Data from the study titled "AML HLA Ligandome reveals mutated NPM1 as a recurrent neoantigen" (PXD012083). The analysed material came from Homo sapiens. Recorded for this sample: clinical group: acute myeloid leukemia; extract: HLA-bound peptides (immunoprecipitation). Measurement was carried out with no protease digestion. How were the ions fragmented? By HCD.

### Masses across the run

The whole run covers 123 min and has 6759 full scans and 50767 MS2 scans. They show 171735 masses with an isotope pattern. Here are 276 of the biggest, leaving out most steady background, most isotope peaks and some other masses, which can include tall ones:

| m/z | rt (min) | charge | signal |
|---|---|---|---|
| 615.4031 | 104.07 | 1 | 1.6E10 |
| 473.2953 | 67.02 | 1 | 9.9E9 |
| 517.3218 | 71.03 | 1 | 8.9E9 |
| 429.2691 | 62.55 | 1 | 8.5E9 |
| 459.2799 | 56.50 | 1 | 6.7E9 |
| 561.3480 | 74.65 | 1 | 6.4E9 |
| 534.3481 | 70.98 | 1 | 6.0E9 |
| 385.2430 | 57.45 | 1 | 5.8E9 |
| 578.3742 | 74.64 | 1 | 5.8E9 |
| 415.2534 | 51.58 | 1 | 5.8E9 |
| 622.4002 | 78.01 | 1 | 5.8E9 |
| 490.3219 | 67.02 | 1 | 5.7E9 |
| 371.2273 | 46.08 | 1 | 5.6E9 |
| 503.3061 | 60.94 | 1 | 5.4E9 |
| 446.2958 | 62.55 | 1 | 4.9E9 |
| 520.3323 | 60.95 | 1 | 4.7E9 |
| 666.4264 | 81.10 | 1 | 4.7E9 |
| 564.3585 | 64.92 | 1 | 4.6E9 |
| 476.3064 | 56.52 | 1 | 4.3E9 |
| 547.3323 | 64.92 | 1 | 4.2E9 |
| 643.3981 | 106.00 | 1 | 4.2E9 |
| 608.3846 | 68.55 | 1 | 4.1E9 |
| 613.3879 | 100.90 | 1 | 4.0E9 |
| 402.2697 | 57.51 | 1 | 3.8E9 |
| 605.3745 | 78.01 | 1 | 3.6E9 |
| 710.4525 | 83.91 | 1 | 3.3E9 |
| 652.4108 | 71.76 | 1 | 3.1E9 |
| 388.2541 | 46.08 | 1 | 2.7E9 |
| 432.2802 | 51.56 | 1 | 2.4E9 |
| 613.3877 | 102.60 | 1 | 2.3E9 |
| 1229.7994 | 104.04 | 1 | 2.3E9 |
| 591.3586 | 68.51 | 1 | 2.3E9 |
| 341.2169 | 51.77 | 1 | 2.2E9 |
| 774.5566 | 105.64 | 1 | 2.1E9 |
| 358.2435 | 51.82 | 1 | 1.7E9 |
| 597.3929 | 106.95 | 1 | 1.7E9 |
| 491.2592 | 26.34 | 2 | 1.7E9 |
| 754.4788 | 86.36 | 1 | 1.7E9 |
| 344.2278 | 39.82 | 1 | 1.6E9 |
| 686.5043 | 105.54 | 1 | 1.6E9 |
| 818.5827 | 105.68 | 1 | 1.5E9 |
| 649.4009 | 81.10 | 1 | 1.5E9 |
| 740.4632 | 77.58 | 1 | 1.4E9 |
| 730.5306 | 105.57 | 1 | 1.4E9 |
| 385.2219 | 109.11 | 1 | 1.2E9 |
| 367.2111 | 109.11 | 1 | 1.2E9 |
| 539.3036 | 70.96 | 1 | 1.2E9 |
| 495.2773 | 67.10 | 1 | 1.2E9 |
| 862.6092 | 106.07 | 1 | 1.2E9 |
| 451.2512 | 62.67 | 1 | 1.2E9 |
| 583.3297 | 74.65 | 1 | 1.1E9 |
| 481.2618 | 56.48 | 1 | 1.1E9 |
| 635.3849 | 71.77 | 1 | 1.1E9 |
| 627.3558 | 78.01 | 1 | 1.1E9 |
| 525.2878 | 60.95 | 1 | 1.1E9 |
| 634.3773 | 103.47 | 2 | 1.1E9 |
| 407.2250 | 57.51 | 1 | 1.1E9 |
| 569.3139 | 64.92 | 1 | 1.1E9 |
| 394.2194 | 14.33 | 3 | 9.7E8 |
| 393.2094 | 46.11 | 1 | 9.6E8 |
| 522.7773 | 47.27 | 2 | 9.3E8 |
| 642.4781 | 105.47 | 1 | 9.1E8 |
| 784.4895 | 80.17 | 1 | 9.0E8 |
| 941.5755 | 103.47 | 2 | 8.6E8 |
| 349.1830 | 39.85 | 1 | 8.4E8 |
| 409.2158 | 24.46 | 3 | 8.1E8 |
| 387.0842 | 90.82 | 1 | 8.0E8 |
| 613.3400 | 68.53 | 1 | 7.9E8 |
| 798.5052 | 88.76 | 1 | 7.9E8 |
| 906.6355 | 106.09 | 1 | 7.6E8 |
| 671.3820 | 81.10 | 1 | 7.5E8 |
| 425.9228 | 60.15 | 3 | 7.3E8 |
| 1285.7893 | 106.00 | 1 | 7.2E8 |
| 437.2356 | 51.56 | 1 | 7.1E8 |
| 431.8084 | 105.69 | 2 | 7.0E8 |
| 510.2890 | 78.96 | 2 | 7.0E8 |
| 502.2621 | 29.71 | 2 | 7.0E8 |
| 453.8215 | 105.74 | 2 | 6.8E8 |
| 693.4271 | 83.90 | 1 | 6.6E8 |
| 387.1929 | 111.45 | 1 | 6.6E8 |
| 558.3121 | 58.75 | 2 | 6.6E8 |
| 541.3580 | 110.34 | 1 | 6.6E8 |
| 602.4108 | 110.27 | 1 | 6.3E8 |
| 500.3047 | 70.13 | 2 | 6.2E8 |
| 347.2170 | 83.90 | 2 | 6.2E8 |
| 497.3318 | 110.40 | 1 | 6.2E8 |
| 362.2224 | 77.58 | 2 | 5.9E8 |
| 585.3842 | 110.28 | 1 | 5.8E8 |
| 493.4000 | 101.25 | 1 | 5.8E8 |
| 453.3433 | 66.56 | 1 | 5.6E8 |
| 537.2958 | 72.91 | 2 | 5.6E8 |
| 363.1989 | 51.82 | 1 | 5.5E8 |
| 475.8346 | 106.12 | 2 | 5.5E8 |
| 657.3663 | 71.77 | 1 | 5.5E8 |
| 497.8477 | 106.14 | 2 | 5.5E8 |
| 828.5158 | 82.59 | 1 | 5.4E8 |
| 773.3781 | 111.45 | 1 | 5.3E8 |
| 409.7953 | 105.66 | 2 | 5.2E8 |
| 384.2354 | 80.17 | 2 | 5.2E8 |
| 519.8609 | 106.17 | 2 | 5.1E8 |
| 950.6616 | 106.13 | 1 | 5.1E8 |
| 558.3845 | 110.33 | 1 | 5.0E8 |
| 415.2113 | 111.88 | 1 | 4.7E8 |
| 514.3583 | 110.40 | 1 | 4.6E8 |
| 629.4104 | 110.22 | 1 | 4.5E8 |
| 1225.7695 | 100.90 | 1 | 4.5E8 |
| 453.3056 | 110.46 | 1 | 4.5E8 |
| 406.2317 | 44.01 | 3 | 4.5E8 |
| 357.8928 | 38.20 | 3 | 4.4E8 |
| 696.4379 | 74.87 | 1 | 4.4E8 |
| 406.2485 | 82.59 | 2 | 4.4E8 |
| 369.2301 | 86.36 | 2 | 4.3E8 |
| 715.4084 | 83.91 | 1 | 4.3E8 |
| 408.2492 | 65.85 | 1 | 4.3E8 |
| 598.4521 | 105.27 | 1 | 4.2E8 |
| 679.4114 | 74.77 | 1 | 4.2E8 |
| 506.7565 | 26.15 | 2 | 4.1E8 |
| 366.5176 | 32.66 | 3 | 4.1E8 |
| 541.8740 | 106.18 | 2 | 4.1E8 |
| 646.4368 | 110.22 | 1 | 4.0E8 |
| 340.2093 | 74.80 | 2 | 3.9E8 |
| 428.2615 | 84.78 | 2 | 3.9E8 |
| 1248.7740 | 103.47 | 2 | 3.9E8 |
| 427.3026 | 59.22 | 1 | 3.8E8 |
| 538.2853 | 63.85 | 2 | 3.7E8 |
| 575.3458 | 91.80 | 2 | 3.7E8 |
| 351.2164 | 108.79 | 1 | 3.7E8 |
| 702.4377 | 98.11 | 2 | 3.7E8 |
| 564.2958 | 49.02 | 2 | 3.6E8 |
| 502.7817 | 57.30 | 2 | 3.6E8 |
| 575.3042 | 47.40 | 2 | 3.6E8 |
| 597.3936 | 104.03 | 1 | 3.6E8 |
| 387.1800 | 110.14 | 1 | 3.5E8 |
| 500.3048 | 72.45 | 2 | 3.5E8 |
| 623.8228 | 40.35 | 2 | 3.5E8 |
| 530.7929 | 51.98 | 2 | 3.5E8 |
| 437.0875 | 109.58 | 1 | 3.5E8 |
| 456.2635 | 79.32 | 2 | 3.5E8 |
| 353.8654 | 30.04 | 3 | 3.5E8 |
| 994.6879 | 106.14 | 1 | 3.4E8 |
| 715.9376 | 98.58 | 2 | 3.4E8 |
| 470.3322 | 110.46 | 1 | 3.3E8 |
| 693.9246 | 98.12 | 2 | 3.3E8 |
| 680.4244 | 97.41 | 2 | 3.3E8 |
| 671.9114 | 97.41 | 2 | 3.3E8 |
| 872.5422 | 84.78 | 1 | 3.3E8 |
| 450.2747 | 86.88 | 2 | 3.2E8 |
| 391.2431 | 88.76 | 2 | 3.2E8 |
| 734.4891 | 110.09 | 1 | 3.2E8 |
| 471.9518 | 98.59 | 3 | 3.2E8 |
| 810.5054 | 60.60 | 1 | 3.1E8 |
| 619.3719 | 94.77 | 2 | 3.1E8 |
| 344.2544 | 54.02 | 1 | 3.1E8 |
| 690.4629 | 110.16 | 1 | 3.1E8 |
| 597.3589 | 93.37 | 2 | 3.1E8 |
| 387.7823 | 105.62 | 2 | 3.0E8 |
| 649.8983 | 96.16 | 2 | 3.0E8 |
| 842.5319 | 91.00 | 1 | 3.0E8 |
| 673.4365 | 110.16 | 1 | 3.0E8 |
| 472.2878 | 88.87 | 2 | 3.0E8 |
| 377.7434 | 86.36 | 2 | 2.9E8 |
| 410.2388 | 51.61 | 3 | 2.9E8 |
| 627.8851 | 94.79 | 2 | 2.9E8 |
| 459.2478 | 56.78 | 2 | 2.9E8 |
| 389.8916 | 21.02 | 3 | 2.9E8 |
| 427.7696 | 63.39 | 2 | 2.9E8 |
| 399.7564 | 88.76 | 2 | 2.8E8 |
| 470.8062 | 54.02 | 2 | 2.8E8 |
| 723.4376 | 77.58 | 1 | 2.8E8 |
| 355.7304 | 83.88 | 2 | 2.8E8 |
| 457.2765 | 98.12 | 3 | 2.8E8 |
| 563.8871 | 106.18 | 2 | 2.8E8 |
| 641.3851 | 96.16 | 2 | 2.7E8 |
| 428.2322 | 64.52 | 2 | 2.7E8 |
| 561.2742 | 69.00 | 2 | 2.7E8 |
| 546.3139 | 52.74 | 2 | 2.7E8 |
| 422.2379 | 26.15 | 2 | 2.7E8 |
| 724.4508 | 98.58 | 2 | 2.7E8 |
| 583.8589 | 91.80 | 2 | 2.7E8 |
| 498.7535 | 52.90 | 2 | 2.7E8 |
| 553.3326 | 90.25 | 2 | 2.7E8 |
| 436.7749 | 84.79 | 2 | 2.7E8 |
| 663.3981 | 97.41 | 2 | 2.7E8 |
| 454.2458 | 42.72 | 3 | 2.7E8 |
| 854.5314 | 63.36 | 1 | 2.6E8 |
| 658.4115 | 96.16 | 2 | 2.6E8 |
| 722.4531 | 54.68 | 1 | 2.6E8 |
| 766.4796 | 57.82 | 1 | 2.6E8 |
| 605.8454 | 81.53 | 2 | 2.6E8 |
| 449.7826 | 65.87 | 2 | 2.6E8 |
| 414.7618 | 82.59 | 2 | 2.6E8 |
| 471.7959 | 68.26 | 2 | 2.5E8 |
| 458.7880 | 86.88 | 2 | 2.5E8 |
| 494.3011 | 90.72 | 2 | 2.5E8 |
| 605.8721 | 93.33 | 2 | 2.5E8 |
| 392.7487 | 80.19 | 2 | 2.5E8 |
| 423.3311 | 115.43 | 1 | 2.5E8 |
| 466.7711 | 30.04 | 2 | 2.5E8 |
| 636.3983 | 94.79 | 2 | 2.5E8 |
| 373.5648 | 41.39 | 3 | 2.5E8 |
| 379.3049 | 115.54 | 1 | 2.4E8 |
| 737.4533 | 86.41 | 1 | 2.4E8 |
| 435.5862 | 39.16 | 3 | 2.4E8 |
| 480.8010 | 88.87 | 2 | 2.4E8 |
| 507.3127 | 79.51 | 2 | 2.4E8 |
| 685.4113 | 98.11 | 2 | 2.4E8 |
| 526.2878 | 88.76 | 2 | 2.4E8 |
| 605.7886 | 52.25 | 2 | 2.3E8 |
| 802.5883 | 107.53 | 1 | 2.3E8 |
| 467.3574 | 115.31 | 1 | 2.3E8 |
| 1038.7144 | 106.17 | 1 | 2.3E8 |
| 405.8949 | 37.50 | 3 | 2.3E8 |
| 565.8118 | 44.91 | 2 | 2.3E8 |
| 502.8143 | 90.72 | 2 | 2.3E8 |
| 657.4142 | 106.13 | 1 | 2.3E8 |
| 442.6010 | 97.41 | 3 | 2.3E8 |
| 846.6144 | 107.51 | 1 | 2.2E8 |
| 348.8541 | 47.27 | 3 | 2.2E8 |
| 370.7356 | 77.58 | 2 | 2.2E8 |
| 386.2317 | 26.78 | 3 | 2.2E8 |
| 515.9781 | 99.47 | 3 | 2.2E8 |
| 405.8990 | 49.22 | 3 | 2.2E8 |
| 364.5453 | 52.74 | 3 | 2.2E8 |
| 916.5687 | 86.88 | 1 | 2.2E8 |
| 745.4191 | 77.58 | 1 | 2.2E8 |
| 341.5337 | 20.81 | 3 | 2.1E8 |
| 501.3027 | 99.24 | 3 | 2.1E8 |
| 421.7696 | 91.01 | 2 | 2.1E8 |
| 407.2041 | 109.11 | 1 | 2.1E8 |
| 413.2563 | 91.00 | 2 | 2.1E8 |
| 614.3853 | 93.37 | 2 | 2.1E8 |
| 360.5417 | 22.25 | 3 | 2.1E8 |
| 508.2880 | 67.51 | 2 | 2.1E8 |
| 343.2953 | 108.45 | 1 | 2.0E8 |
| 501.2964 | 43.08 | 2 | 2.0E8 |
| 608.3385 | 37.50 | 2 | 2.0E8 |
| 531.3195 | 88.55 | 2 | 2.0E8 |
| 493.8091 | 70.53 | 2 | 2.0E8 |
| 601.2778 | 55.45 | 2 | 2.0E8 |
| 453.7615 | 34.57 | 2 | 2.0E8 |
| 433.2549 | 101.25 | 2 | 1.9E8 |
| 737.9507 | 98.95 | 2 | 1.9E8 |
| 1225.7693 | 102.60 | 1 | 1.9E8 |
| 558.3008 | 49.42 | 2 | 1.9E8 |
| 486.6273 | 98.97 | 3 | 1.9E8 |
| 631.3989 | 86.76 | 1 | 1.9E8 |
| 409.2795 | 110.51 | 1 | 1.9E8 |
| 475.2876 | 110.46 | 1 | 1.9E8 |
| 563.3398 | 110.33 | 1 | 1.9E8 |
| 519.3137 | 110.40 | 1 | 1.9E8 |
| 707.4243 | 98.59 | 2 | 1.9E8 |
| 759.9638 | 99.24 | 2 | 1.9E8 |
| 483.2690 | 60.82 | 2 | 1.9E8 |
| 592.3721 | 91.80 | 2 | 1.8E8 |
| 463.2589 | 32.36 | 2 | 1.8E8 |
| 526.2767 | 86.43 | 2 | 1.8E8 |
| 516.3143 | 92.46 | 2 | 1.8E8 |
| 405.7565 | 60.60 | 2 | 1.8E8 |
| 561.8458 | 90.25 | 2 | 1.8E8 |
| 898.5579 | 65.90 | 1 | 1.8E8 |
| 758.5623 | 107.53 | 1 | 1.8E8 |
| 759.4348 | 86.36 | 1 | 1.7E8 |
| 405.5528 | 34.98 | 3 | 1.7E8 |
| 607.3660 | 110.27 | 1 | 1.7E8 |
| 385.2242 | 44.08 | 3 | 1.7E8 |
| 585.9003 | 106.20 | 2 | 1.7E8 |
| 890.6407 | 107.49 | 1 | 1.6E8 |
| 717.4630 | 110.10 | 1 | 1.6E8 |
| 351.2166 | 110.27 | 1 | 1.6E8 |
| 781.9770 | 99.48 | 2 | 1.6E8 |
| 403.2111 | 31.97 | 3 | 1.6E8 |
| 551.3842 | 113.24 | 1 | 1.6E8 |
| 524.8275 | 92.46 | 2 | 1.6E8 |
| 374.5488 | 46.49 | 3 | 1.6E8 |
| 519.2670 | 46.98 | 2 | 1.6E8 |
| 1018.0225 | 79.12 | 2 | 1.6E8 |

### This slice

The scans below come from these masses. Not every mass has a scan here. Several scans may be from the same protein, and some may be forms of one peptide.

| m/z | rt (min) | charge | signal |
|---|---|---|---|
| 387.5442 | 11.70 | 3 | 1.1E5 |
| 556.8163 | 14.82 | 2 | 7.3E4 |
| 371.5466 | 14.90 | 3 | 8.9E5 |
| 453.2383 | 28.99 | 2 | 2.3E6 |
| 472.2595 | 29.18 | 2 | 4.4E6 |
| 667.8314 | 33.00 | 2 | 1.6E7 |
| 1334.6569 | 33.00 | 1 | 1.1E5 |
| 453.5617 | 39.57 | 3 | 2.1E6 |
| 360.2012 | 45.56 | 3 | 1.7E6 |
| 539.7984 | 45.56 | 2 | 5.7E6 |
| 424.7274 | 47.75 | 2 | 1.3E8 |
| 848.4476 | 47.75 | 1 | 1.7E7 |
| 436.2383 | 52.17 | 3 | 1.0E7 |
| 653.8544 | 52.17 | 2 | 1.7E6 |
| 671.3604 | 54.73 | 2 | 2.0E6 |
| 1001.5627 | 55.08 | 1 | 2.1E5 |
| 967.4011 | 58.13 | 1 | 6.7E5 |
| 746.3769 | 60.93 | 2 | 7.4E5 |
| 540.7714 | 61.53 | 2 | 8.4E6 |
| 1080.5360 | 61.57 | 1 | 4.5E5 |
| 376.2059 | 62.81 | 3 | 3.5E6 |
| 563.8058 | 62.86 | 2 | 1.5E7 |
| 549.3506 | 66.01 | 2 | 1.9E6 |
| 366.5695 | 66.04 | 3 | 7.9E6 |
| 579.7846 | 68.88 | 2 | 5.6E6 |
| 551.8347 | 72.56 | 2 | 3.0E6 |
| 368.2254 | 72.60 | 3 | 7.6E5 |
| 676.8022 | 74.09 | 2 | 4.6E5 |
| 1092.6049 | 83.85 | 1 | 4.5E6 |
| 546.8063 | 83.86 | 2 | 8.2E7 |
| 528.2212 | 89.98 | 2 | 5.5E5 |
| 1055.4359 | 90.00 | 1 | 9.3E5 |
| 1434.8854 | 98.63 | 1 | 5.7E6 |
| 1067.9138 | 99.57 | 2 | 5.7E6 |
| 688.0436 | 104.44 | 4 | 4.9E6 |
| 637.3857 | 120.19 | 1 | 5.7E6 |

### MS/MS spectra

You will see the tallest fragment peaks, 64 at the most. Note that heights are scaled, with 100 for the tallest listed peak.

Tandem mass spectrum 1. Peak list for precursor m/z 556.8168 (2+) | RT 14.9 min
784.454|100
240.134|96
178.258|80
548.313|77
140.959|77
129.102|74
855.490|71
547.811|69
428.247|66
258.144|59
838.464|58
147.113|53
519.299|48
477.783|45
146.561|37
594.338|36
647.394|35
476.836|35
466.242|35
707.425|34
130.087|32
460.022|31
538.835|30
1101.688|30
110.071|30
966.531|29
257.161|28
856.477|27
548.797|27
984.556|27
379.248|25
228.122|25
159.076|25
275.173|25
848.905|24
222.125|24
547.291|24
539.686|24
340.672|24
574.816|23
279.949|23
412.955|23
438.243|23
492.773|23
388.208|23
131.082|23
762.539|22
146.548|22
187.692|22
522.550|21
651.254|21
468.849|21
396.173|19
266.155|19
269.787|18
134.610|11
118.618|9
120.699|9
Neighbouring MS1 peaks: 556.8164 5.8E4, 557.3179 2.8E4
Peak annotations: immonium H (110.071), y1-H2O (129.102), y1-NH3 (130.087), a2 (131.082), y1 (147.113), b2 (159.076), b3-H2O (240.134), y2-H2O (257.161), b3 (258.144), y2 (275.173), internal HKI (379.248), y7^2 (428.247), b5 (466.242), y8^2 (477.783), y4 (519.299), precursor-H2O^2 (547.811), precursor-H2O^2 M+1 (548.313), b6 (594.338), y5 (647.394), b7 (707.425), y6 (784.454), b8 (838.464), y7 (855.490), b9 (966.531)
Top candidate: GTVAHKIMQK
Estimated probability: 0.99

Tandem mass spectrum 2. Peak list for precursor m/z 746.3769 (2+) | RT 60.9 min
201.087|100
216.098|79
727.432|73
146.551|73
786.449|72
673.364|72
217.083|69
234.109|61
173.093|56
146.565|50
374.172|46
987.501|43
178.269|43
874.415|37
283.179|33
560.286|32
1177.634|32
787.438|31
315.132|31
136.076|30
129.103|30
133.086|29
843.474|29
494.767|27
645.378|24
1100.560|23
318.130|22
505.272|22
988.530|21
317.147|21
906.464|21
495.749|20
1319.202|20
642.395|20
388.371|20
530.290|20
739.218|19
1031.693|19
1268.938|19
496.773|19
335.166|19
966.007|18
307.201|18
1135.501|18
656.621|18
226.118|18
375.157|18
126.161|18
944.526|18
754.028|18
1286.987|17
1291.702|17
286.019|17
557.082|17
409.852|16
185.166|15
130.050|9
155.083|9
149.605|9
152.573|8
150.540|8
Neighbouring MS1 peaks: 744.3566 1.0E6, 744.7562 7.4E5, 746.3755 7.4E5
Peak annotations: immonium Y (136.076), a2 (173.093), b2 (201.087), y2-H2O (216.098), y2-NH3 (217.083), y2 (234.109), internal PGK (283.179), b3 (315.132), y3-H2O (317.147), y3-NH3 (318.130), y4-H2O (374.172), y4-NH3 (375.157), y5 (505.272), internal PGKYN (560.286), b8 (874.415), b9 (987.501), b10 (1100.560), y11 (1177.634)
Top candidate: AENPGKYNILGTNT
Estimated probability: 0.90

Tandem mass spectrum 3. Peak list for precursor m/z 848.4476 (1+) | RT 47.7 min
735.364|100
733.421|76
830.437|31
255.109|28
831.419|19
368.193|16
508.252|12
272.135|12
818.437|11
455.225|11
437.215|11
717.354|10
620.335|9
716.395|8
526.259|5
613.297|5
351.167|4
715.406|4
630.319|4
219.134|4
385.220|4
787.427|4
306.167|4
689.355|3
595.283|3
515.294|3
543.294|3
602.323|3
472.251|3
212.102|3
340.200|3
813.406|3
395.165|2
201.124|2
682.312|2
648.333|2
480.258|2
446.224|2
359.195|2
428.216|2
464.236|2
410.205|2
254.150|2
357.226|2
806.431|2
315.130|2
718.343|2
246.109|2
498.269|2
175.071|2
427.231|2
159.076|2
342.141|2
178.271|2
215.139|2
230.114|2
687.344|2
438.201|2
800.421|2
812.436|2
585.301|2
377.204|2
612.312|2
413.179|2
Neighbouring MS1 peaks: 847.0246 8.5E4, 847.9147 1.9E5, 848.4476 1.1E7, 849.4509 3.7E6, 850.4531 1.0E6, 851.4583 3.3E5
Peak annotations: internal SA (159.076), internal SS (175.071), y2-H2O (201.124), y2 (219.134), internal SAS (246.109), b2 (272.135), y3 (306.167), a3 (357.226), y4-H2O (359.195), y4 (377.204), b3 (385.220), y5-H2O (446.224), b4-NH3 (455.225), y5 (464.236), b4 (472.251), a5 (515.294), b5-NH3 (526.259), b5 (543.294), a6 (602.323), b6-H2O (612.312), b6-NH3 (613.297), b6 (630.319), a7 (689.355), y7-H2O (715.406), y7-NH3 (716.395), b7 (717.354), y7 (733.421), precursor-H2O (830.437), precursor-NH3 (831.419)
Top candidate: DRLSASSL
Estimated probability: 0.99

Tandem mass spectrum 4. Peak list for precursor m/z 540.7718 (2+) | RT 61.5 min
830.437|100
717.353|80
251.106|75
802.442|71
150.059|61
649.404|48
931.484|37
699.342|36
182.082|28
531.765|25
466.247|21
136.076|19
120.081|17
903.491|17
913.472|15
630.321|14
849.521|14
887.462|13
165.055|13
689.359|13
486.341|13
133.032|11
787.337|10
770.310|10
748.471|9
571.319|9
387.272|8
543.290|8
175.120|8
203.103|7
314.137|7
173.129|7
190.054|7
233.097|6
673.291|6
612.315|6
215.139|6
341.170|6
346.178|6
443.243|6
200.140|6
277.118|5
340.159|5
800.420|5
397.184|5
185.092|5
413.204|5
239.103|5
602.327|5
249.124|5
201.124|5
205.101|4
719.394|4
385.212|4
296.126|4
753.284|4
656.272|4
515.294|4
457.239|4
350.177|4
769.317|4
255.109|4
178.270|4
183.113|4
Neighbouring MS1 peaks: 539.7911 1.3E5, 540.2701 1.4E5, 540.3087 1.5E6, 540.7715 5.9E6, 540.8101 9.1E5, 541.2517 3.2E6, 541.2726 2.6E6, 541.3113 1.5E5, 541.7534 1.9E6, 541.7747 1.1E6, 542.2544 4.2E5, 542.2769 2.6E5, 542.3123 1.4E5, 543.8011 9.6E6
Against scan 3, this peptide measures about 232.09 Da heavier. The peaks in common include that scan's b5, b6 and b7.
Peak annotations: y1 (150.059), internal LS-CO (173.129), internal LS-H2O (183.113), internal LS (201.124), internal LT (215.139), y2-H2O (233.097), y2 (251.106), b2-NH3 (255.109), y3-H2O (346.178), b7-H2O^2 (350.177), b9-H2O^2 (457.239), b9^2 (466.247), a5 (515.294), precursor-H2O^2 (531.765), b5 (543.290), a6 (602.327), b6-H2O (612.315), b6 (630.321), a7 (689.359), b7-H2O (699.342), b7 (717.353), a8 (802.442), b8 (830.437), a9 (903.491), b9-H2O (913.472), b9 (931.484)
Top candidate: DRLSASSLTM
Estimated probability: 0.99
Probable second peptide in the scan: ETTVYVIVR/2 at m/z 540.31, with y1 (175.120), y3 (387.272), y4 (486.341), y5 (649.404), y6 (748.471), y7 (849.521)

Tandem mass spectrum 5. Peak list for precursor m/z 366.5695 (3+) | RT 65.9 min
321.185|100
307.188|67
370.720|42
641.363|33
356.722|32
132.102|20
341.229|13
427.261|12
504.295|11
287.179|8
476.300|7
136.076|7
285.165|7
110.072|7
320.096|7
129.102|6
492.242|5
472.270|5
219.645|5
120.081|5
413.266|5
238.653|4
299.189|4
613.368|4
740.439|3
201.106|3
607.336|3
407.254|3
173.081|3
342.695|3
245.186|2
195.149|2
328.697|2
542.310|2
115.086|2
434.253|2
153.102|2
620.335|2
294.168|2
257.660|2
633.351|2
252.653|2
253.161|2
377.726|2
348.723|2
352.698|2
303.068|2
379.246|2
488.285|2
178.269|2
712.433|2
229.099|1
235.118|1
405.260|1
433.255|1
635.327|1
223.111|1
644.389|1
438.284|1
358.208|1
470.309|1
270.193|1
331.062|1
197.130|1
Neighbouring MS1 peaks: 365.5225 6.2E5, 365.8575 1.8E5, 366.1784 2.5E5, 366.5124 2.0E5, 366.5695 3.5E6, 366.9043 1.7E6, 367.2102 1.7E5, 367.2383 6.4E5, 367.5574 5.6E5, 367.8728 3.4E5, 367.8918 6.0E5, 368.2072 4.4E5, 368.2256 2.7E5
Peak annotations: immonium H (110.072), y1 (132.102), internal PH (235.118), y2 (245.186), b4^2 (252.653), internal RL (270.193), b2 (294.168), b5^2 (321.185), b6^2 (370.720), b3 (407.254), b7^2 (427.261), a5 (613.368), b5 (641.363), a6 (712.433), b6 (740.439)
Top candidate: HRLPHVLLL
Estimated probability: 0.99

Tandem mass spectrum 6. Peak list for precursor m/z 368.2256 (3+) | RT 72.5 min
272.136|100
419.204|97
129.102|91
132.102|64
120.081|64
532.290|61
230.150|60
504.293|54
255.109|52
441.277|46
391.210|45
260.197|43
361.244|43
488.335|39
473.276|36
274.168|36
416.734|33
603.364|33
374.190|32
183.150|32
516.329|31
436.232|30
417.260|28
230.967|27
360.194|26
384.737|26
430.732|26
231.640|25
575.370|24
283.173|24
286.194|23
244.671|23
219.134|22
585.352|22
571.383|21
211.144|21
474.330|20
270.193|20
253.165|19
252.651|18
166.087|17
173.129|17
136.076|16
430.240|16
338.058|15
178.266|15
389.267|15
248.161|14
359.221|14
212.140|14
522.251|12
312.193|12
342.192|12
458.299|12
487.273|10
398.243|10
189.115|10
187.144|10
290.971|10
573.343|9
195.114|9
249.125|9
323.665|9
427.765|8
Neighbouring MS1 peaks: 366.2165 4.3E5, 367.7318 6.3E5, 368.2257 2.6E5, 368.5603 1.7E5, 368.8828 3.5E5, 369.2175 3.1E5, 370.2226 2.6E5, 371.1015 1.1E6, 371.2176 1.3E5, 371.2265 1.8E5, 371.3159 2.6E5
Peak annotations: immonium F (120.081), y1 (132.102), b2-NH3 (255.109), y2 (260.197), b2 (272.136), y5^2 (286.194), internal PIT (312.193), y3 (361.244), a3 (391.210), internal RFI (417.260), b3 (419.204), y4 (474.330), a4 (504.293), b4 (532.290), y5 (571.383)
Top candidate: DRFIPITKL
Estimated probability: 0.99

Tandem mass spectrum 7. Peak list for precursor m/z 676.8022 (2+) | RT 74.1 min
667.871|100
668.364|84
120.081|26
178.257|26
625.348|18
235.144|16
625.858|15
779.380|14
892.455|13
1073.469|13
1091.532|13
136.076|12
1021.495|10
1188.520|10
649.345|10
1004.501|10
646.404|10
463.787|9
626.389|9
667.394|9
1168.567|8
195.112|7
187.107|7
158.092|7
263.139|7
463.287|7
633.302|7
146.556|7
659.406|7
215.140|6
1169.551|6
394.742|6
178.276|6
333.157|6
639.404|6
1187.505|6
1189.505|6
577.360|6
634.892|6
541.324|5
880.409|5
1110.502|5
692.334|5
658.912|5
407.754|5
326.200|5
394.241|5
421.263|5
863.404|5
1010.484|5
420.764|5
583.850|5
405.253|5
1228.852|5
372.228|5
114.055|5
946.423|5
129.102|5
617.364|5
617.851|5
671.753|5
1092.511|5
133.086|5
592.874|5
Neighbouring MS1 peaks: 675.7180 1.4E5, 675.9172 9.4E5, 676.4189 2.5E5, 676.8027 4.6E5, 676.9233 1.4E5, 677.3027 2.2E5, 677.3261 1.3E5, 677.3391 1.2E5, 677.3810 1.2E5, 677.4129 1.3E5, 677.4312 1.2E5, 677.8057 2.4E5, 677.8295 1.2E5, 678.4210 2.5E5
Peak annotations: b1 (114.055), immonium F (120.081), y7 (880.409), b9 (1073.469), y9 (1110.502), b10 (1187.505)
Top candidate: (+42.01)-AETEERSLDNF
Estimated probability: 0.50

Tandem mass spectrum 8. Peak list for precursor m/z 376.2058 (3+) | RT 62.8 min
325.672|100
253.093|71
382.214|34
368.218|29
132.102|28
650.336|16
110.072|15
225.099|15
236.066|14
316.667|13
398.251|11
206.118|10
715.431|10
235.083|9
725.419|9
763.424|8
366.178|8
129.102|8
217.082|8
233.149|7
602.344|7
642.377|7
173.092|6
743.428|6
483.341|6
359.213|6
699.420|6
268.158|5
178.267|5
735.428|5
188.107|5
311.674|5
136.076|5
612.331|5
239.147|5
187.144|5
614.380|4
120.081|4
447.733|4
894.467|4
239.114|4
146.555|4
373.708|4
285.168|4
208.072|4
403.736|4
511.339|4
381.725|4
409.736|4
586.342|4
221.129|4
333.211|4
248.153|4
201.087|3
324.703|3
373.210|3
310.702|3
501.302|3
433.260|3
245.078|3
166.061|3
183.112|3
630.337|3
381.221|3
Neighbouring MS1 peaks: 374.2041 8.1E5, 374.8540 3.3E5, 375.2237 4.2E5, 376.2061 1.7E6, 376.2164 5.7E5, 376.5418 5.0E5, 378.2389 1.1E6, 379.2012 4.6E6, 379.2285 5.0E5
Peak annotations: immonium H (110.072), y1 (132.102), a2 (225.099), y2 (233.149), b2-H2O (235.083), b2 (253.093), internal QR (285.168), b5-H2O^2 (316.667), b5^2 (325.672), b3 (366.178), b6-H2O^2 (373.210), y6^2 (381.221), b6^2 (382.214), internal IQR (398.251), b7^2 (447.733), internal IQRI (511.339), b5 (650.336), a6 (735.428), y6-H2O (743.428), b6 (763.424), b7 (894.467)
Top candidate: DHIQRIMTL
Estimated probability: 0.99

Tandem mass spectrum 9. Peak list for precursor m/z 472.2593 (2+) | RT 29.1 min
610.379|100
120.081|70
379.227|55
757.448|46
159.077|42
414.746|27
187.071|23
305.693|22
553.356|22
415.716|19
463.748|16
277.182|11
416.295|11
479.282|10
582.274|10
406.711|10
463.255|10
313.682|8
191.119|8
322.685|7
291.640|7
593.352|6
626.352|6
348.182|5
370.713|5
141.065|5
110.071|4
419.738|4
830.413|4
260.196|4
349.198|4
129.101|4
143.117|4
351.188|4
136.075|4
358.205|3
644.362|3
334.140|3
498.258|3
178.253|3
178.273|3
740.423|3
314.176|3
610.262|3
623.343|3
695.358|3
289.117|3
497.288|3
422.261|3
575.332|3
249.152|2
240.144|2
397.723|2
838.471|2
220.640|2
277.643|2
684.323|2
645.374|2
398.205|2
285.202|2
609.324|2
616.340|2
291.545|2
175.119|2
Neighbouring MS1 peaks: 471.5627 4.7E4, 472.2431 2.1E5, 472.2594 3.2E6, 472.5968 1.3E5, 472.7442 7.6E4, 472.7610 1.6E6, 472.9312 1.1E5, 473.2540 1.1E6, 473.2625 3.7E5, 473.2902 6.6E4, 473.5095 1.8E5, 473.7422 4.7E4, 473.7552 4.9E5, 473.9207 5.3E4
Peak annotations: immonium H (110.071), immonium F (120.081), a2 (159.077), b2 (187.071), y2 (260.196), y4^2 (277.182), internal RK (285.202), y5^2 (305.693), b3 (334.140), internal GHR (351.188), y6-NH3^2 (370.713), y6^2 (379.227), b7^2 (406.711), y7^2 (414.746), y3 (416.295), internal HRK (422.261), precursor-H2O^2 (463.255), precursor-NH3^2 (463.748), internal GHRK (479.282), internal FGHR (498.258), y4 (553.356), y5-NH3 (593.352), y5 (610.379), b6 (684.323), y6-NH3 (740.423), y6 (757.448)
Top candidate: DAFGHRKL
Estimated probability: 0.99

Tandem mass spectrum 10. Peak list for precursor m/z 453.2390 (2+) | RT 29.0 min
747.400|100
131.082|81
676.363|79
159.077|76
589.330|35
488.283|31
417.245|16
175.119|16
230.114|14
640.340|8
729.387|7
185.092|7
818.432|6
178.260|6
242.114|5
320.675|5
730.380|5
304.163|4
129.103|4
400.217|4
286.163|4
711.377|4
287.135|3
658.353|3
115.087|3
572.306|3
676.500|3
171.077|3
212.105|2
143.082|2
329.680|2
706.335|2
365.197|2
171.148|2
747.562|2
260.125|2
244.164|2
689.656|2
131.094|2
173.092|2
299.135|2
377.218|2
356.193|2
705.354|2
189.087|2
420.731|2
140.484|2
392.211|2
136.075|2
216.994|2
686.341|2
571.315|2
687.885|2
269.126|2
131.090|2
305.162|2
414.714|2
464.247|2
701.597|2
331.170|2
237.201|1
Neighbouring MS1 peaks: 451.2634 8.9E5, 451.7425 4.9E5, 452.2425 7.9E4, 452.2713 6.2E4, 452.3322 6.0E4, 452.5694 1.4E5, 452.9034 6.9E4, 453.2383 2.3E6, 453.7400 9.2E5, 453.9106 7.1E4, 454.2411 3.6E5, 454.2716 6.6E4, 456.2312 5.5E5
Peak annotations: internal AA-CO (115.087), a2 (131.082), internal AA (143.082), b2 (159.077), internal ST-H2O (171.077), internal TA (173.092), y1 (175.119), internal ST (189.087), b3-H2O (212.105), b3 (230.114), internal AST-H2O (242.114), internal AST (260.125), y5-H2O^2 (286.163), y2-NH3 (287.135), b4-H2O (299.135), y2 (304.163), y6-H2O^2 (329.680), y7-H2O^2 (365.197), y3-NH3 (400.217), y3 (417.245), y4 (488.283), y5-H2O (571.315), y5-NH3 (572.306), y5 (589.330), y6-H2O (658.353), y6 (676.363), y7-H2O (729.387), y7-NH3 (730.380), y7 (747.400), y8 (818.432)
Top candidate: SAASTALER
Estimated probability: 0.99

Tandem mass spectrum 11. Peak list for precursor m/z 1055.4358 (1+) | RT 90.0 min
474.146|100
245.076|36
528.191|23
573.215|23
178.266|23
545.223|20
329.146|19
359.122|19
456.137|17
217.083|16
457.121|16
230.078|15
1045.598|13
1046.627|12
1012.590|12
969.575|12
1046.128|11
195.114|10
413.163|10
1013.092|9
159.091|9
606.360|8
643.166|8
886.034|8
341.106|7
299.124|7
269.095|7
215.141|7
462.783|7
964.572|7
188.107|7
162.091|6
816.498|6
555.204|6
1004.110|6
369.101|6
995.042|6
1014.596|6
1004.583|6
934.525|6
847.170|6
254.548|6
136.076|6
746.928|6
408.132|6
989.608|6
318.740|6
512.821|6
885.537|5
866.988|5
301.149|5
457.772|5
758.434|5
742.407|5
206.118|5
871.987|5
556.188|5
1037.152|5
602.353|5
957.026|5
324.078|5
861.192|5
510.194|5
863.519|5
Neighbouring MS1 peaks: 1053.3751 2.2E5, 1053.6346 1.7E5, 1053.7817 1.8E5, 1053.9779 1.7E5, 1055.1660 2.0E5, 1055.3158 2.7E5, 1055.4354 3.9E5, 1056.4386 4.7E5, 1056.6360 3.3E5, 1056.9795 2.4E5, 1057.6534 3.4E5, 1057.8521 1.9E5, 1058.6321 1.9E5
Peak annotations: a2 (217.083), b2 (245.076), y2 (269.095), internal NDV (329.146), b3 (359.122), b4-H2O (456.137), b4-NH3 (457.121), b4 (474.146), a5 (545.223), b5-H2O (555.204), b5-NH3 (556.188), b5 (573.215)
Top candidate: DENDVITCF
Estimated probability: 0.99

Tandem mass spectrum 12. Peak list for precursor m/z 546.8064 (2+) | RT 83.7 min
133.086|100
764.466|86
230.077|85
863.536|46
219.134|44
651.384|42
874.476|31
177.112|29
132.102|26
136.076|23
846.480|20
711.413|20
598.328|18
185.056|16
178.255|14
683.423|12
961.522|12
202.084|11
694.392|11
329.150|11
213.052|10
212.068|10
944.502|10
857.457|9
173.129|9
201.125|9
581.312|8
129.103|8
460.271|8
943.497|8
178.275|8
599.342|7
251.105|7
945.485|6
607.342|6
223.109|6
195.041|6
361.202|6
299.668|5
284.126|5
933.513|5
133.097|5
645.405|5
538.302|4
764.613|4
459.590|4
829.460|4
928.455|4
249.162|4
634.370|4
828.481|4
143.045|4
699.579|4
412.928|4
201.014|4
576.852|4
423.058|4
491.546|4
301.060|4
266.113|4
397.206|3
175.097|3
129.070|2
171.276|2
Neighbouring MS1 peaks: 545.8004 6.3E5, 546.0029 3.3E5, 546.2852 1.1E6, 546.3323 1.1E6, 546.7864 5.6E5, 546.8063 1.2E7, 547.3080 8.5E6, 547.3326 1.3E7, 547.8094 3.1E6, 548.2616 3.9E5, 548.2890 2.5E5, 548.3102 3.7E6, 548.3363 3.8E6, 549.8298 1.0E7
Peak annotations: y1 (132.102), immonium Y (136.076), y2-H2O (201.125), a2 (202.084), b2-H2O (212.068), b2-NH3 (213.052), y2 (219.134), internal YS-CO (223.109), b2 (230.077), internal YS (251.105), b5^2 (299.668), b3 (329.150), b5-NH3 (581.312), b5 (598.328), y5 (651.384), a6 (683.423), b6-NH3 (694.392), b6 (711.413), y6 (764.466), a7 (846.480), b7-NH3 (857.457), y7 (863.536), b7 (874.476), a8 (933.513), b8-H2O (943.497), b8 (961.522)
Top candidate: DNVIRIYSL
Estimated probability: 0.99

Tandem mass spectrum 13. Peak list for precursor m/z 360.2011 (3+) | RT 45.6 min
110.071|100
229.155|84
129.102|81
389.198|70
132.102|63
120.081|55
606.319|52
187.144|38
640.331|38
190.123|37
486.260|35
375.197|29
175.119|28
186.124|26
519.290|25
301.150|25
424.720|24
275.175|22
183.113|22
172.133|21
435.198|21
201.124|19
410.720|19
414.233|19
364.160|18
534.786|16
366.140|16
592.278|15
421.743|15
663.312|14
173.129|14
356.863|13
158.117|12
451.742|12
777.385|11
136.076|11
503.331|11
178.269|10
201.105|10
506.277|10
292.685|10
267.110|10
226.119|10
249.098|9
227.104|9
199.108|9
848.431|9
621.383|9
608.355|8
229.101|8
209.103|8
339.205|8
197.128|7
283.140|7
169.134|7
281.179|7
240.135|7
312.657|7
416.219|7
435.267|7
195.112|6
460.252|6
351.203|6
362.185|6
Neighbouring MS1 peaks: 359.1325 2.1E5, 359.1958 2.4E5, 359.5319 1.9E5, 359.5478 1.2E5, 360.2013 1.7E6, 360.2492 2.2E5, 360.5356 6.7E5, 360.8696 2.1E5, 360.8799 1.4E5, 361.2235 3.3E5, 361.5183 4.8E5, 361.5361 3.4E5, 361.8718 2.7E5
Peak annotations: immonium H (110.071), y1 (132.102), b2 (186.124), b4-NH3^2 (199.108), b3-H2O (283.140), b3 (301.150), internal PEH (364.160), b7^2 (389.198), b4 (414.233), b8^2 (424.720), internal PEHA (435.198), b6 (640.331), b7 (777.385), b8 (848.431)
Top candidate: GKDLPEHAVL
Estimated probability: 0.99

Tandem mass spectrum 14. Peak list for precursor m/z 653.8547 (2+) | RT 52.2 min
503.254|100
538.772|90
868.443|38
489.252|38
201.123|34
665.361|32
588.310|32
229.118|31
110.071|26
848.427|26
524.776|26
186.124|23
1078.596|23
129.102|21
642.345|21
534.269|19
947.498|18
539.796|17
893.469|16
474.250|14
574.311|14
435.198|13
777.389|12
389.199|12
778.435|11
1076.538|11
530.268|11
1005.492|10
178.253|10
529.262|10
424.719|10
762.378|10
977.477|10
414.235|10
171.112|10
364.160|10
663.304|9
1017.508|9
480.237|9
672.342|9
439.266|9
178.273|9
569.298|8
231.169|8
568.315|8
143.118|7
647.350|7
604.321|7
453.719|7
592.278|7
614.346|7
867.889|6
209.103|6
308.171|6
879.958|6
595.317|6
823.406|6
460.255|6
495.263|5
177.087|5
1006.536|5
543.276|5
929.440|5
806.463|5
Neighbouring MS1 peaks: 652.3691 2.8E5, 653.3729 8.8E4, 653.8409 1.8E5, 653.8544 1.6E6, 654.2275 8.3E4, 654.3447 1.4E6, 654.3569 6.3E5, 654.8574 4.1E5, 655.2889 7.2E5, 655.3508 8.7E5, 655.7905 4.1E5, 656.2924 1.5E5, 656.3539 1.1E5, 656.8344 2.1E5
Relative to scan 13, this peptide measures about 228.11 Da heavier. Moved by the same mass: that scan's b2 to 414.235 (b4 here), b3 to 529.262 (b5 here), b4 to 642.345 (b6 here), b6 to 868.443 (b8 here), b7 to 1005.492 (b9 here).
Peak annotations: immonium H (110.071), internal AV-CO (143.118), internal AV (171.112), internal GK (186.124), a2 (201.123), internal HA (209.103), b2 (229.118), y2 (231.169), internal HAV (308.171), internal PEH (364.160), b4 (414.235), internal PEHA (435.198), y4 (439.266), b9^2 (503.254), b5 (529.262), b10-NH3^2 (530.268), internal PEHAV (534.269), b10^2 (538.772), y10^2 (539.796), y5 (568.315), b11^2 (588.310), y11-H2O^2 (595.317), y11^2 (604.321), a6 (614.346), b6 (642.345), y6-H2O (647.350), y6 (665.361), y7 (778.435), b8 (868.443), y8 (893.469), b9 (1005.492), b10 (1076.538), y10 (1078.596)
Top candidate: VEGKDLPEHAVL
Estimated probability: 0.99

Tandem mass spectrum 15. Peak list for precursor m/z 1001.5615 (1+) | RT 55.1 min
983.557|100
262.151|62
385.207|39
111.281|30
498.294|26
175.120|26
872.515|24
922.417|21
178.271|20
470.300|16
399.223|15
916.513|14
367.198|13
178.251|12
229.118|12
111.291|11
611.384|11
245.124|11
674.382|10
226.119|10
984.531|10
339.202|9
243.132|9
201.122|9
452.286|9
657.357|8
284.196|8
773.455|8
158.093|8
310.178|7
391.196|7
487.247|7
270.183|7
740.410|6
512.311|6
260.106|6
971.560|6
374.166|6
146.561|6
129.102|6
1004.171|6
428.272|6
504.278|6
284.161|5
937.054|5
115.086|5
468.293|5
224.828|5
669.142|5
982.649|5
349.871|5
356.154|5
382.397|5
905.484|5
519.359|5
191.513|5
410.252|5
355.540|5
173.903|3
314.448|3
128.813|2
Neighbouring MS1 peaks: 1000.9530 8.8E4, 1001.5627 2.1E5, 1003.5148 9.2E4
Peak annotations: y1 (175.120), a2 (201.122), b2 (229.118), internal IE (243.132), y2 (262.151), internal VGI (270.183), internal GII (284.196), b4-H2O (367.198), b4 (385.207), y3 (391.196), a5 (470.300), y4-NH3 (487.247), b5 (498.294), y4 (504.278), b6 (611.384), y6-NH3 (657.357), y6 (674.382), b7 (740.410), y7 (773.455), y8 (872.515), precursor-H2O (983.557), precursor-NH3 (984.531)
Top candidate: EVVGIIESR
Estimated probability: 0.99

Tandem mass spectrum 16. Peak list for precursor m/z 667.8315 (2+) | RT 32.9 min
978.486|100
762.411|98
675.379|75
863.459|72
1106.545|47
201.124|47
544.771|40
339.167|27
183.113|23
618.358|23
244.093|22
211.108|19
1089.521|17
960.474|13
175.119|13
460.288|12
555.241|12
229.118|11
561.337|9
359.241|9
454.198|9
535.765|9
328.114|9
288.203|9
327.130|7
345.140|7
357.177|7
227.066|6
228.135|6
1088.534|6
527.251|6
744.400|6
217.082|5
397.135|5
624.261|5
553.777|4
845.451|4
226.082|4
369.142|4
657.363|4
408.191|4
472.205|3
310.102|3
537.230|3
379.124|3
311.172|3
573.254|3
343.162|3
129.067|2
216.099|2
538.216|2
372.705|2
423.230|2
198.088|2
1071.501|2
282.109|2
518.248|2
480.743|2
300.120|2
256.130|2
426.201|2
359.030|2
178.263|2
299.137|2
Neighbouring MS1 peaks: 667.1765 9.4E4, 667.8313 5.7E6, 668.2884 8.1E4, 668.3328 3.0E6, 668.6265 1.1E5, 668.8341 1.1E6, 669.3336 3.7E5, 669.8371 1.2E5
Peak annotations: y1 (175.119), internal GGT-H2O (198.088), a2 (201.124), b2-H2O (211.108), internal GGT (216.099), internal DT (217.082), internal VQ (228.135), b2 (229.118), internal QD (244.093), y2 (288.203), internal QDT-H2O (327.130), b3-H2O (339.167), internal VQD (343.162), internal QDT (345.140), b3 (357.177), y3 (359.241), y8-H2O^2 (372.705), y9-H2O^2 (423.230), b4-H2O (454.198), y4 (460.288), b4 (472.205), y10-H2O^2 (480.743), y11-H2O^2 (544.771), y11^2 (553.777), b5-H2O (555.241), y5 (561.337), b5 (573.254), y6 (618.358), y7-H2O (657.363), y7 (675.379), y8-H2O (744.400), y8 (762.411), y9-H2O (845.451), y9 (863.459), y10-H2O (960.474), y10 (978.486), y11-H2O (1088.534), y11-NH3 (1089.521), y11 (1106.545)
Top candidate: EVQDTSGGTTALR
Estimated probability: 0.99

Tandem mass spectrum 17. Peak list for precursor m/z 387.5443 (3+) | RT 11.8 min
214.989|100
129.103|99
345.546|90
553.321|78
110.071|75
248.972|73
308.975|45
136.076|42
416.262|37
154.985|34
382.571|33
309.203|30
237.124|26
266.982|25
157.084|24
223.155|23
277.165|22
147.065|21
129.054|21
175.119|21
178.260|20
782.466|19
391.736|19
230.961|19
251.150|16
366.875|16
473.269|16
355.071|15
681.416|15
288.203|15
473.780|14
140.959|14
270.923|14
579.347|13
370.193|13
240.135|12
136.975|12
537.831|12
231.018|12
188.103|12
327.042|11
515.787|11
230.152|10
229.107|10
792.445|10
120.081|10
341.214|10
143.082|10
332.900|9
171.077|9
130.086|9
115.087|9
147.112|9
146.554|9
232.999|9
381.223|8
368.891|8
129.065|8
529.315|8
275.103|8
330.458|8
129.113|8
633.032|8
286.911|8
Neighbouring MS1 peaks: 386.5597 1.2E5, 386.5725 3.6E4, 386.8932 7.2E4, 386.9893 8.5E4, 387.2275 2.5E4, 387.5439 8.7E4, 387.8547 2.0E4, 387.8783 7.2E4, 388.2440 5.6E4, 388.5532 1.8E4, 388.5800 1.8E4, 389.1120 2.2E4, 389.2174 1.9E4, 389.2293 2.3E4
Peak annotations: immonium H (110.071), immonium R (129.113), immonium Y (136.076), y1 (175.119), a2 (188.103), y4^2 (277.165), y2 (288.203), y5^2 (341.214), y6^2 (391.736), y3 (416.262), y7^2 (473.269), y4 (553.321), y5 (681.416), y6 (782.466)
Top candidate: NTYTKHQIR
Estimated probability: 0.99

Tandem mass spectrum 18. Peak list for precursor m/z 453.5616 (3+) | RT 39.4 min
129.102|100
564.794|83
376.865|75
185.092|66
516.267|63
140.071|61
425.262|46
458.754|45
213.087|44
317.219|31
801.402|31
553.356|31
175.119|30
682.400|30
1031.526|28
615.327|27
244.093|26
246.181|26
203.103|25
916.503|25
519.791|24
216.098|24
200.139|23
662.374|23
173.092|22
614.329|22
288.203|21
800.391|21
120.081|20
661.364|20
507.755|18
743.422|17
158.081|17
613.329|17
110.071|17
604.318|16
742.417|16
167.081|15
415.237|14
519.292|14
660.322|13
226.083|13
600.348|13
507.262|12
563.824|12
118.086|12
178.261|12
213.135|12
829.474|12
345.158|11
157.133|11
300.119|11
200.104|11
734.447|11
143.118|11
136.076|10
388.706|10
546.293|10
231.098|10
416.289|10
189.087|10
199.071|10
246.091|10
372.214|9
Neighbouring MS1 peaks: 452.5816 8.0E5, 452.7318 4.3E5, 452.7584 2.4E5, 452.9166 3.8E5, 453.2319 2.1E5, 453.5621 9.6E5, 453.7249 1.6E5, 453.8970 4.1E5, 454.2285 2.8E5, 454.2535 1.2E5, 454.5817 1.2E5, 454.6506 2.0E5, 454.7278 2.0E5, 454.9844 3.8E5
Peak annotations: immonium H (110.071), immonium F (120.081), y1 (175.119), a2 (203.103), b2-H2O (213.087), y3^2 (213.135), b2 (231.098), y2 (288.203), internal PDS (300.119), y9^3 (376.865), y6^2 (415.237), y3 (425.262), y7^2 (458.754), y8-H2O^2 (507.262), y8-NH3^2 (507.755), y8^2 (516.267), y4 (553.356), y9^2 (564.794), y5 (682.400), y6 (829.474), y7 (916.503), y8 (1031.526)
Top candidate: ETPDSFEKHIR
Estimated probability: 0.99

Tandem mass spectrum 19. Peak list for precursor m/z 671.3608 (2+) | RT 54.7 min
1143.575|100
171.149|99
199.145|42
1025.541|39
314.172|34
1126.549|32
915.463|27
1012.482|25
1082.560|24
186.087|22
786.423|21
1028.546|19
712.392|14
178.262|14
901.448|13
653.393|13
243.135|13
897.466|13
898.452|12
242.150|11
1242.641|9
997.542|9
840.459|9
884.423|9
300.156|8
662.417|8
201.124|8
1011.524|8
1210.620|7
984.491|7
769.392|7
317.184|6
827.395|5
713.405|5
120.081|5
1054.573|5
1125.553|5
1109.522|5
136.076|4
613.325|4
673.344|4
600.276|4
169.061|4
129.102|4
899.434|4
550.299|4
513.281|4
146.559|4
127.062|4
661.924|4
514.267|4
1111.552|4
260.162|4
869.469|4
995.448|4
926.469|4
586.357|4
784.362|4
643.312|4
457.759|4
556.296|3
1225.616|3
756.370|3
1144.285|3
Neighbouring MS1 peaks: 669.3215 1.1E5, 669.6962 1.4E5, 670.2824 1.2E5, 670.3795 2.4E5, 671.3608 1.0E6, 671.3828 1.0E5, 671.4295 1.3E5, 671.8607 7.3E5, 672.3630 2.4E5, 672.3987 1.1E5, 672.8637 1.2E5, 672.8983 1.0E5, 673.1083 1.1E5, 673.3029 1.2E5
Peak annotations: a2 (171.149), internal QG (186.087), b2 (199.145), y2-H2O (242.150), y2-NH3 (243.135), y2 (260.162), y3-NH3 (300.156), b3 (314.172), y3 (317.184), b9^2 (513.281), b5 (556.296), b6 (712.392), y7-NH3 (769.392), y7 (786.423), b7 (840.459), b8 (897.466), y8-NH3 (898.452), y8 (915.463), a9 (997.542), y9-NH3 (1011.524), b9 (1025.541), y9 (1028.546), a10 (1054.573), b10 (1082.560), y10-H2O (1125.553), y10-NH3 (1126.549), y10 (1143.575), b11 (1210.620), y11-NH3 (1225.616), y11 (1242.641)
Top candidate: VVDLERQGQGQL
Estimated probability: 0.99

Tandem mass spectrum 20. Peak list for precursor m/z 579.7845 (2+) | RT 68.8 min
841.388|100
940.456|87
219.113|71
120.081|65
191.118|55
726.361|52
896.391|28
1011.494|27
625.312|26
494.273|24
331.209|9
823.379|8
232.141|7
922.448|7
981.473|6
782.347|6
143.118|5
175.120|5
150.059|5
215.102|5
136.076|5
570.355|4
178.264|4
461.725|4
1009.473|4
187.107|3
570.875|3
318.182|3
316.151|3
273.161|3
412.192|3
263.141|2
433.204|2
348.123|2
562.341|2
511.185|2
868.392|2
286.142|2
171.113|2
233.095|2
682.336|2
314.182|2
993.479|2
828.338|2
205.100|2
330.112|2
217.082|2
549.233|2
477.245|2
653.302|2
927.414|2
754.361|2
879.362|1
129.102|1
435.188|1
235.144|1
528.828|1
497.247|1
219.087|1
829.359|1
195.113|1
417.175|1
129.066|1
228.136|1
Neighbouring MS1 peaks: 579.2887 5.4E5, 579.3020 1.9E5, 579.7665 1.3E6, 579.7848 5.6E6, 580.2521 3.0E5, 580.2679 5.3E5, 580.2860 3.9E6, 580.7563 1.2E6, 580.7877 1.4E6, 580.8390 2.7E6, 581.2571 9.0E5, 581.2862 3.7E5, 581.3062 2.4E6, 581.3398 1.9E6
Peak annotations: immonium F (120.081), immonium Y (136.076), internal AV-CO (143.118), internal AV (171.113), y1 (175.120), internal VD-CO (187.107), a2 (191.118), internal TM-CO (205.100), internal VD (215.102), internal DT (217.082), b2 (219.113), y2 (232.141), internal TM (233.095), internal YV-CO (235.144), internal YV (263.141), internal AVD (286.142), y3-NH3 (314.182), internal VDT (316.151), b3 (318.182), internal DTM-H2O (330.112), y3 (331.209), internal DTM (348.123), y7-H2O^2 (412.192), b4 (433.204), y8-H2O^2 (461.725), y4-NH3 (477.245), y4 (494.273), y9-H2O^2 (497.247), internal DTMY (511.185), y5 (625.312), y6 (726.361), y7-H2O (823.379), y7 (841.388), y8-H2O (922.448), y8 (940.456), y9-H2O (993.479), y9 (1011.494)
Top candidate: FAVDTMYVGR
Estimated probability: 0.99

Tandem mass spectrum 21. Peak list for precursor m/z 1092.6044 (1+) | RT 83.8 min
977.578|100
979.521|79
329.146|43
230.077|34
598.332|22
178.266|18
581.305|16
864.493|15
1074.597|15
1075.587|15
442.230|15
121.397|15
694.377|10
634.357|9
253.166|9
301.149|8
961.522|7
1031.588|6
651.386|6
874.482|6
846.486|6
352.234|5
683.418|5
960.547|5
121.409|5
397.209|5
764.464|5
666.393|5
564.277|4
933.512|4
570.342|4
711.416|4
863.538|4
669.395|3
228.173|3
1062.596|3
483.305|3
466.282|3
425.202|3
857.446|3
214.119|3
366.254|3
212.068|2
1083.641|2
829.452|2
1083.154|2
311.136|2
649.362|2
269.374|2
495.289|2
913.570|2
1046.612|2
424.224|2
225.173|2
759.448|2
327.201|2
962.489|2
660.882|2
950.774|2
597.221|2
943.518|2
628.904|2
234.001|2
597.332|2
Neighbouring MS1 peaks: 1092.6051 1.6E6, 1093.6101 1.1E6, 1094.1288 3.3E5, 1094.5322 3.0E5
The same neutral mass as scan 12, in a different charge state and at about the same time. The peaks in common include scan 12's b3, b5, b6, b7, b8, y5, y6 and y7.
Peak annotations: internal NV (214.119), b2 (230.077), a3 (301.149), internal NVI (327.201), b3 (329.146), b4-H2O (424.224), b4-NH3 (425.202), b4 (442.230), internal NVIR (483.305), b5-NH3 (581.305), b5 (598.332), y5-NH3 (634.357), y5 (651.386), a6 (683.418), b6 (711.416), y6 (764.464), a7 (846.486), b7-NH3 (857.446), y7 (863.538), b7 (874.482), a8 (933.512), y8-NH3 (960.547), b8 (961.522), y8 (977.578), precursor-H2O (1074.597), precursor-NH3 (1075.587)
Top candidate: DNVIRIYSL
Estimated probability: 0.99

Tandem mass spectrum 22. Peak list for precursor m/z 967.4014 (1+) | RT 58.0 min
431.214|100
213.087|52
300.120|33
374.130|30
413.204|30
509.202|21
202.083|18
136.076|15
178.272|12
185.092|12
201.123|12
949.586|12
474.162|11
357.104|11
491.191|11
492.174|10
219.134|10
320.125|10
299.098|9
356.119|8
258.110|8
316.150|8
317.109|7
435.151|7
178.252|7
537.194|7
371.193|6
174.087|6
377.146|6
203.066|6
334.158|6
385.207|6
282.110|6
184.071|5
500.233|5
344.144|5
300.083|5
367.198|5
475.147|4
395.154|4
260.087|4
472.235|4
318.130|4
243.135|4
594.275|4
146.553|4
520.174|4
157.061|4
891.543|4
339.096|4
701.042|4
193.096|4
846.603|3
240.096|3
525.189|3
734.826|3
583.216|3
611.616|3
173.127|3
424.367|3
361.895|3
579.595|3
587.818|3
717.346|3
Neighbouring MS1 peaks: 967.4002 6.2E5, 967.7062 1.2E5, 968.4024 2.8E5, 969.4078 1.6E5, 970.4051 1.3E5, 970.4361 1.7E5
Peak annotations: immonium Y (136.076), a2 (174.087), internal PD-CO (185.092), y2-H2O (201.123), b2 (202.083), internal SD (203.066), internal PD (213.087), y2 (219.134), internal SDG (260.087), internal PDS-H2O (282.110), internal PDS (300.120), y3-H2O (316.150), b3 (317.109), y3 (334.158), b4-H2O (356.119), b4-NH3 (357.104), b4 (374.130), y4-H2O (413.204), y4 (431.214), a5 (509.202), b5 (537.194), y5 (594.275)
Top candidate: NSDGYPDSL
Estimated probability: 0.99

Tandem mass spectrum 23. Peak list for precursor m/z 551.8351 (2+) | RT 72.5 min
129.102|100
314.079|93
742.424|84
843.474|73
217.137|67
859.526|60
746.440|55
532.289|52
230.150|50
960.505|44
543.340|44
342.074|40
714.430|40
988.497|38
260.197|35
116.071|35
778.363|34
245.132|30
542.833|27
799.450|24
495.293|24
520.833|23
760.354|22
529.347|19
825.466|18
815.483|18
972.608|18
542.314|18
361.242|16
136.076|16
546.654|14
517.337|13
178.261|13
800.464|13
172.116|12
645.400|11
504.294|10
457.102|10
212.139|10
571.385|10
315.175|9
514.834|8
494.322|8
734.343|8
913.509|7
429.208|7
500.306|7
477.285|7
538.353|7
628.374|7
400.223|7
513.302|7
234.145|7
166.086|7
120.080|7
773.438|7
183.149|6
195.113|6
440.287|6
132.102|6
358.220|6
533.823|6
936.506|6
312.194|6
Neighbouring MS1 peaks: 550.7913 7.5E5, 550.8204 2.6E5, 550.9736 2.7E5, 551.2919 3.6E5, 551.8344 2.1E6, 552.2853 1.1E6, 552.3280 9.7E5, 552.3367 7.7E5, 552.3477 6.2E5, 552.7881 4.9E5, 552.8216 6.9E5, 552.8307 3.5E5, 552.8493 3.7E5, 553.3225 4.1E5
The same neutral mass as scan 6, in a different charge state and at about the same time. The peaks in common include scan 6's b4, y1, y2, y3 and y5.
Peak annotations: immonium F (120.080), y1 (132.102), y2 (260.197), internal PIT (312.194), b5^2 (315.175), y3 (361.242), internal PITK (440.287), b8-H2O^2 (477.285), y8^2 (494.322), a4 (504.294), b4 (532.289), precursor-H2O^2 (542.833), y5 (571.385), a6 (714.430), b6 (742.424), a7 (815.483), b7-H2O (825.466), b7 (843.474)
Top candidate: DRFIPITKL
Estimated probability: 0.99

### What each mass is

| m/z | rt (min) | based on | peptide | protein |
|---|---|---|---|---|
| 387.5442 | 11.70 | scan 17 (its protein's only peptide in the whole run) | NTYTKHQIR | CCNB1 (rests on one peptide) |
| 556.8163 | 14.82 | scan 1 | GTVAHKIMQK | RBM17 |
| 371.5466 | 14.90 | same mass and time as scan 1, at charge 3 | GTVAHKIMQK | RBM17 |
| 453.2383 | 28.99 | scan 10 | SAASTALER | FCHO1 |
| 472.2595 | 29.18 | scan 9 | DAFGHRKL | KBTBD6 |
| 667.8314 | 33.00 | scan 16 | EVQDTSGGTTALR | DDB1 |
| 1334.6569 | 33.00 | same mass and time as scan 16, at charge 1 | EVQDTSGGTTALR | DDB1 |
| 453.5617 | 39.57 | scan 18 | ETPDSFEKHIR | NUP88 |
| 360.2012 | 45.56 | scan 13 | GKDLPEHAVL | HNRNPU |
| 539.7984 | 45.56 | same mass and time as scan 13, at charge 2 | GKDLPEHAVL | HNRNPU |
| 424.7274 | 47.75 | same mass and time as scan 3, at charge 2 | DRLSASSL | HNRNPU |
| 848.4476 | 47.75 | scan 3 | DRLSASSL | HNRNPU |
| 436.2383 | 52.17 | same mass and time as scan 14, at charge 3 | VEGKDLPEHAVL | HNRNPU |
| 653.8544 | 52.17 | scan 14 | VEGKDLPEHAVL | HNRNPU |
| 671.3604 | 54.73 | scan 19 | VVDLERQGQGQL | DDB1 |
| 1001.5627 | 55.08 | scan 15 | EVVGIIESR | NUP160 |
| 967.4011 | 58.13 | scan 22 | NSDGYPDSL | DDB1 |
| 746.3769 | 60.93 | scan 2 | AENPGKYNILGTNT | HNRNPU |
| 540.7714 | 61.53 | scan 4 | DRLSASSLTM | HNRNPU |
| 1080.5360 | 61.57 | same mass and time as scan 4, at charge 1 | DRLSASSLTM | HNRNPU |
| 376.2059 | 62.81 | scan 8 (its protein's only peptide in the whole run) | DHIQRIMTL | HOOK2 (rests on one peptide) |
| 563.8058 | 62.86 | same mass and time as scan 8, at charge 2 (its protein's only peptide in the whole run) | DHIQRIMTL | HOOK2 (rests on one peptide) |
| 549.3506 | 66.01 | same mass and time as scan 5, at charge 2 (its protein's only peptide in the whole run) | HRLPHVLLL | NUDT21 (rests on one peptide) |
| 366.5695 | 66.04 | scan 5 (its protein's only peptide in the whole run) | HRLPHVLLL | NUDT21 (rests on one peptide) |
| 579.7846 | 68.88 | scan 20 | FAVDTMYVGR | YIF1B |
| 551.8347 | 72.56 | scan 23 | DRFIPITKL | YIF1B |
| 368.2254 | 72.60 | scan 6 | DRFIPITKL | YIF1B |
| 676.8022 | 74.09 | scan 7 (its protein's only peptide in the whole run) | (+42.01)-AETEERSLDNF (uncertain) | CDV3, if the peptide is right (rests on one peptide) |
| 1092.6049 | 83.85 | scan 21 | DNVIRIYSL | NUP88 |
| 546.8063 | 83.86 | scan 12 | DNVIRIYSL | NUP88 |
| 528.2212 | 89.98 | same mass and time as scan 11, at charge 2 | DENDVITCF | HNRNPU |
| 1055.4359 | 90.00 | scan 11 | DENDVITCF | HNRNPU |
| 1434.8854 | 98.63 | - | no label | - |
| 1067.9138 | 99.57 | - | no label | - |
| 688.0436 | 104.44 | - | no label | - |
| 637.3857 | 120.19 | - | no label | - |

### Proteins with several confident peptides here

- Scans 2, 3, 4, 11, 13 and 14: 6 peptides of Heterogeneous nuclear ribonucleoprotein U (HNRNPU, Q00839). These scans cover residues 304-313, 401-409, 519-532 and 623-634 of its 825 residues.
- Scans 6, 20 and 23: 2 peptides of Protein YIF1B (YIF1B, Q5BJH7). These scans cover residues 101-109 and 113-122 of its 314 residues.
- Scans 12, 18 and 21: 2 peptides of Nuclear pore complex protein Nup88 (NUP88, Q99567). These scans cover residues 194-202 and 524-534 of its 741 residues.
- Scans 16, 19 and 22: 3 peptides of DNA damage-binding protein 1 (DDB1, Q16531). These scans cover residues 364-375, 683-691 and 741-753 of its 1140 residues.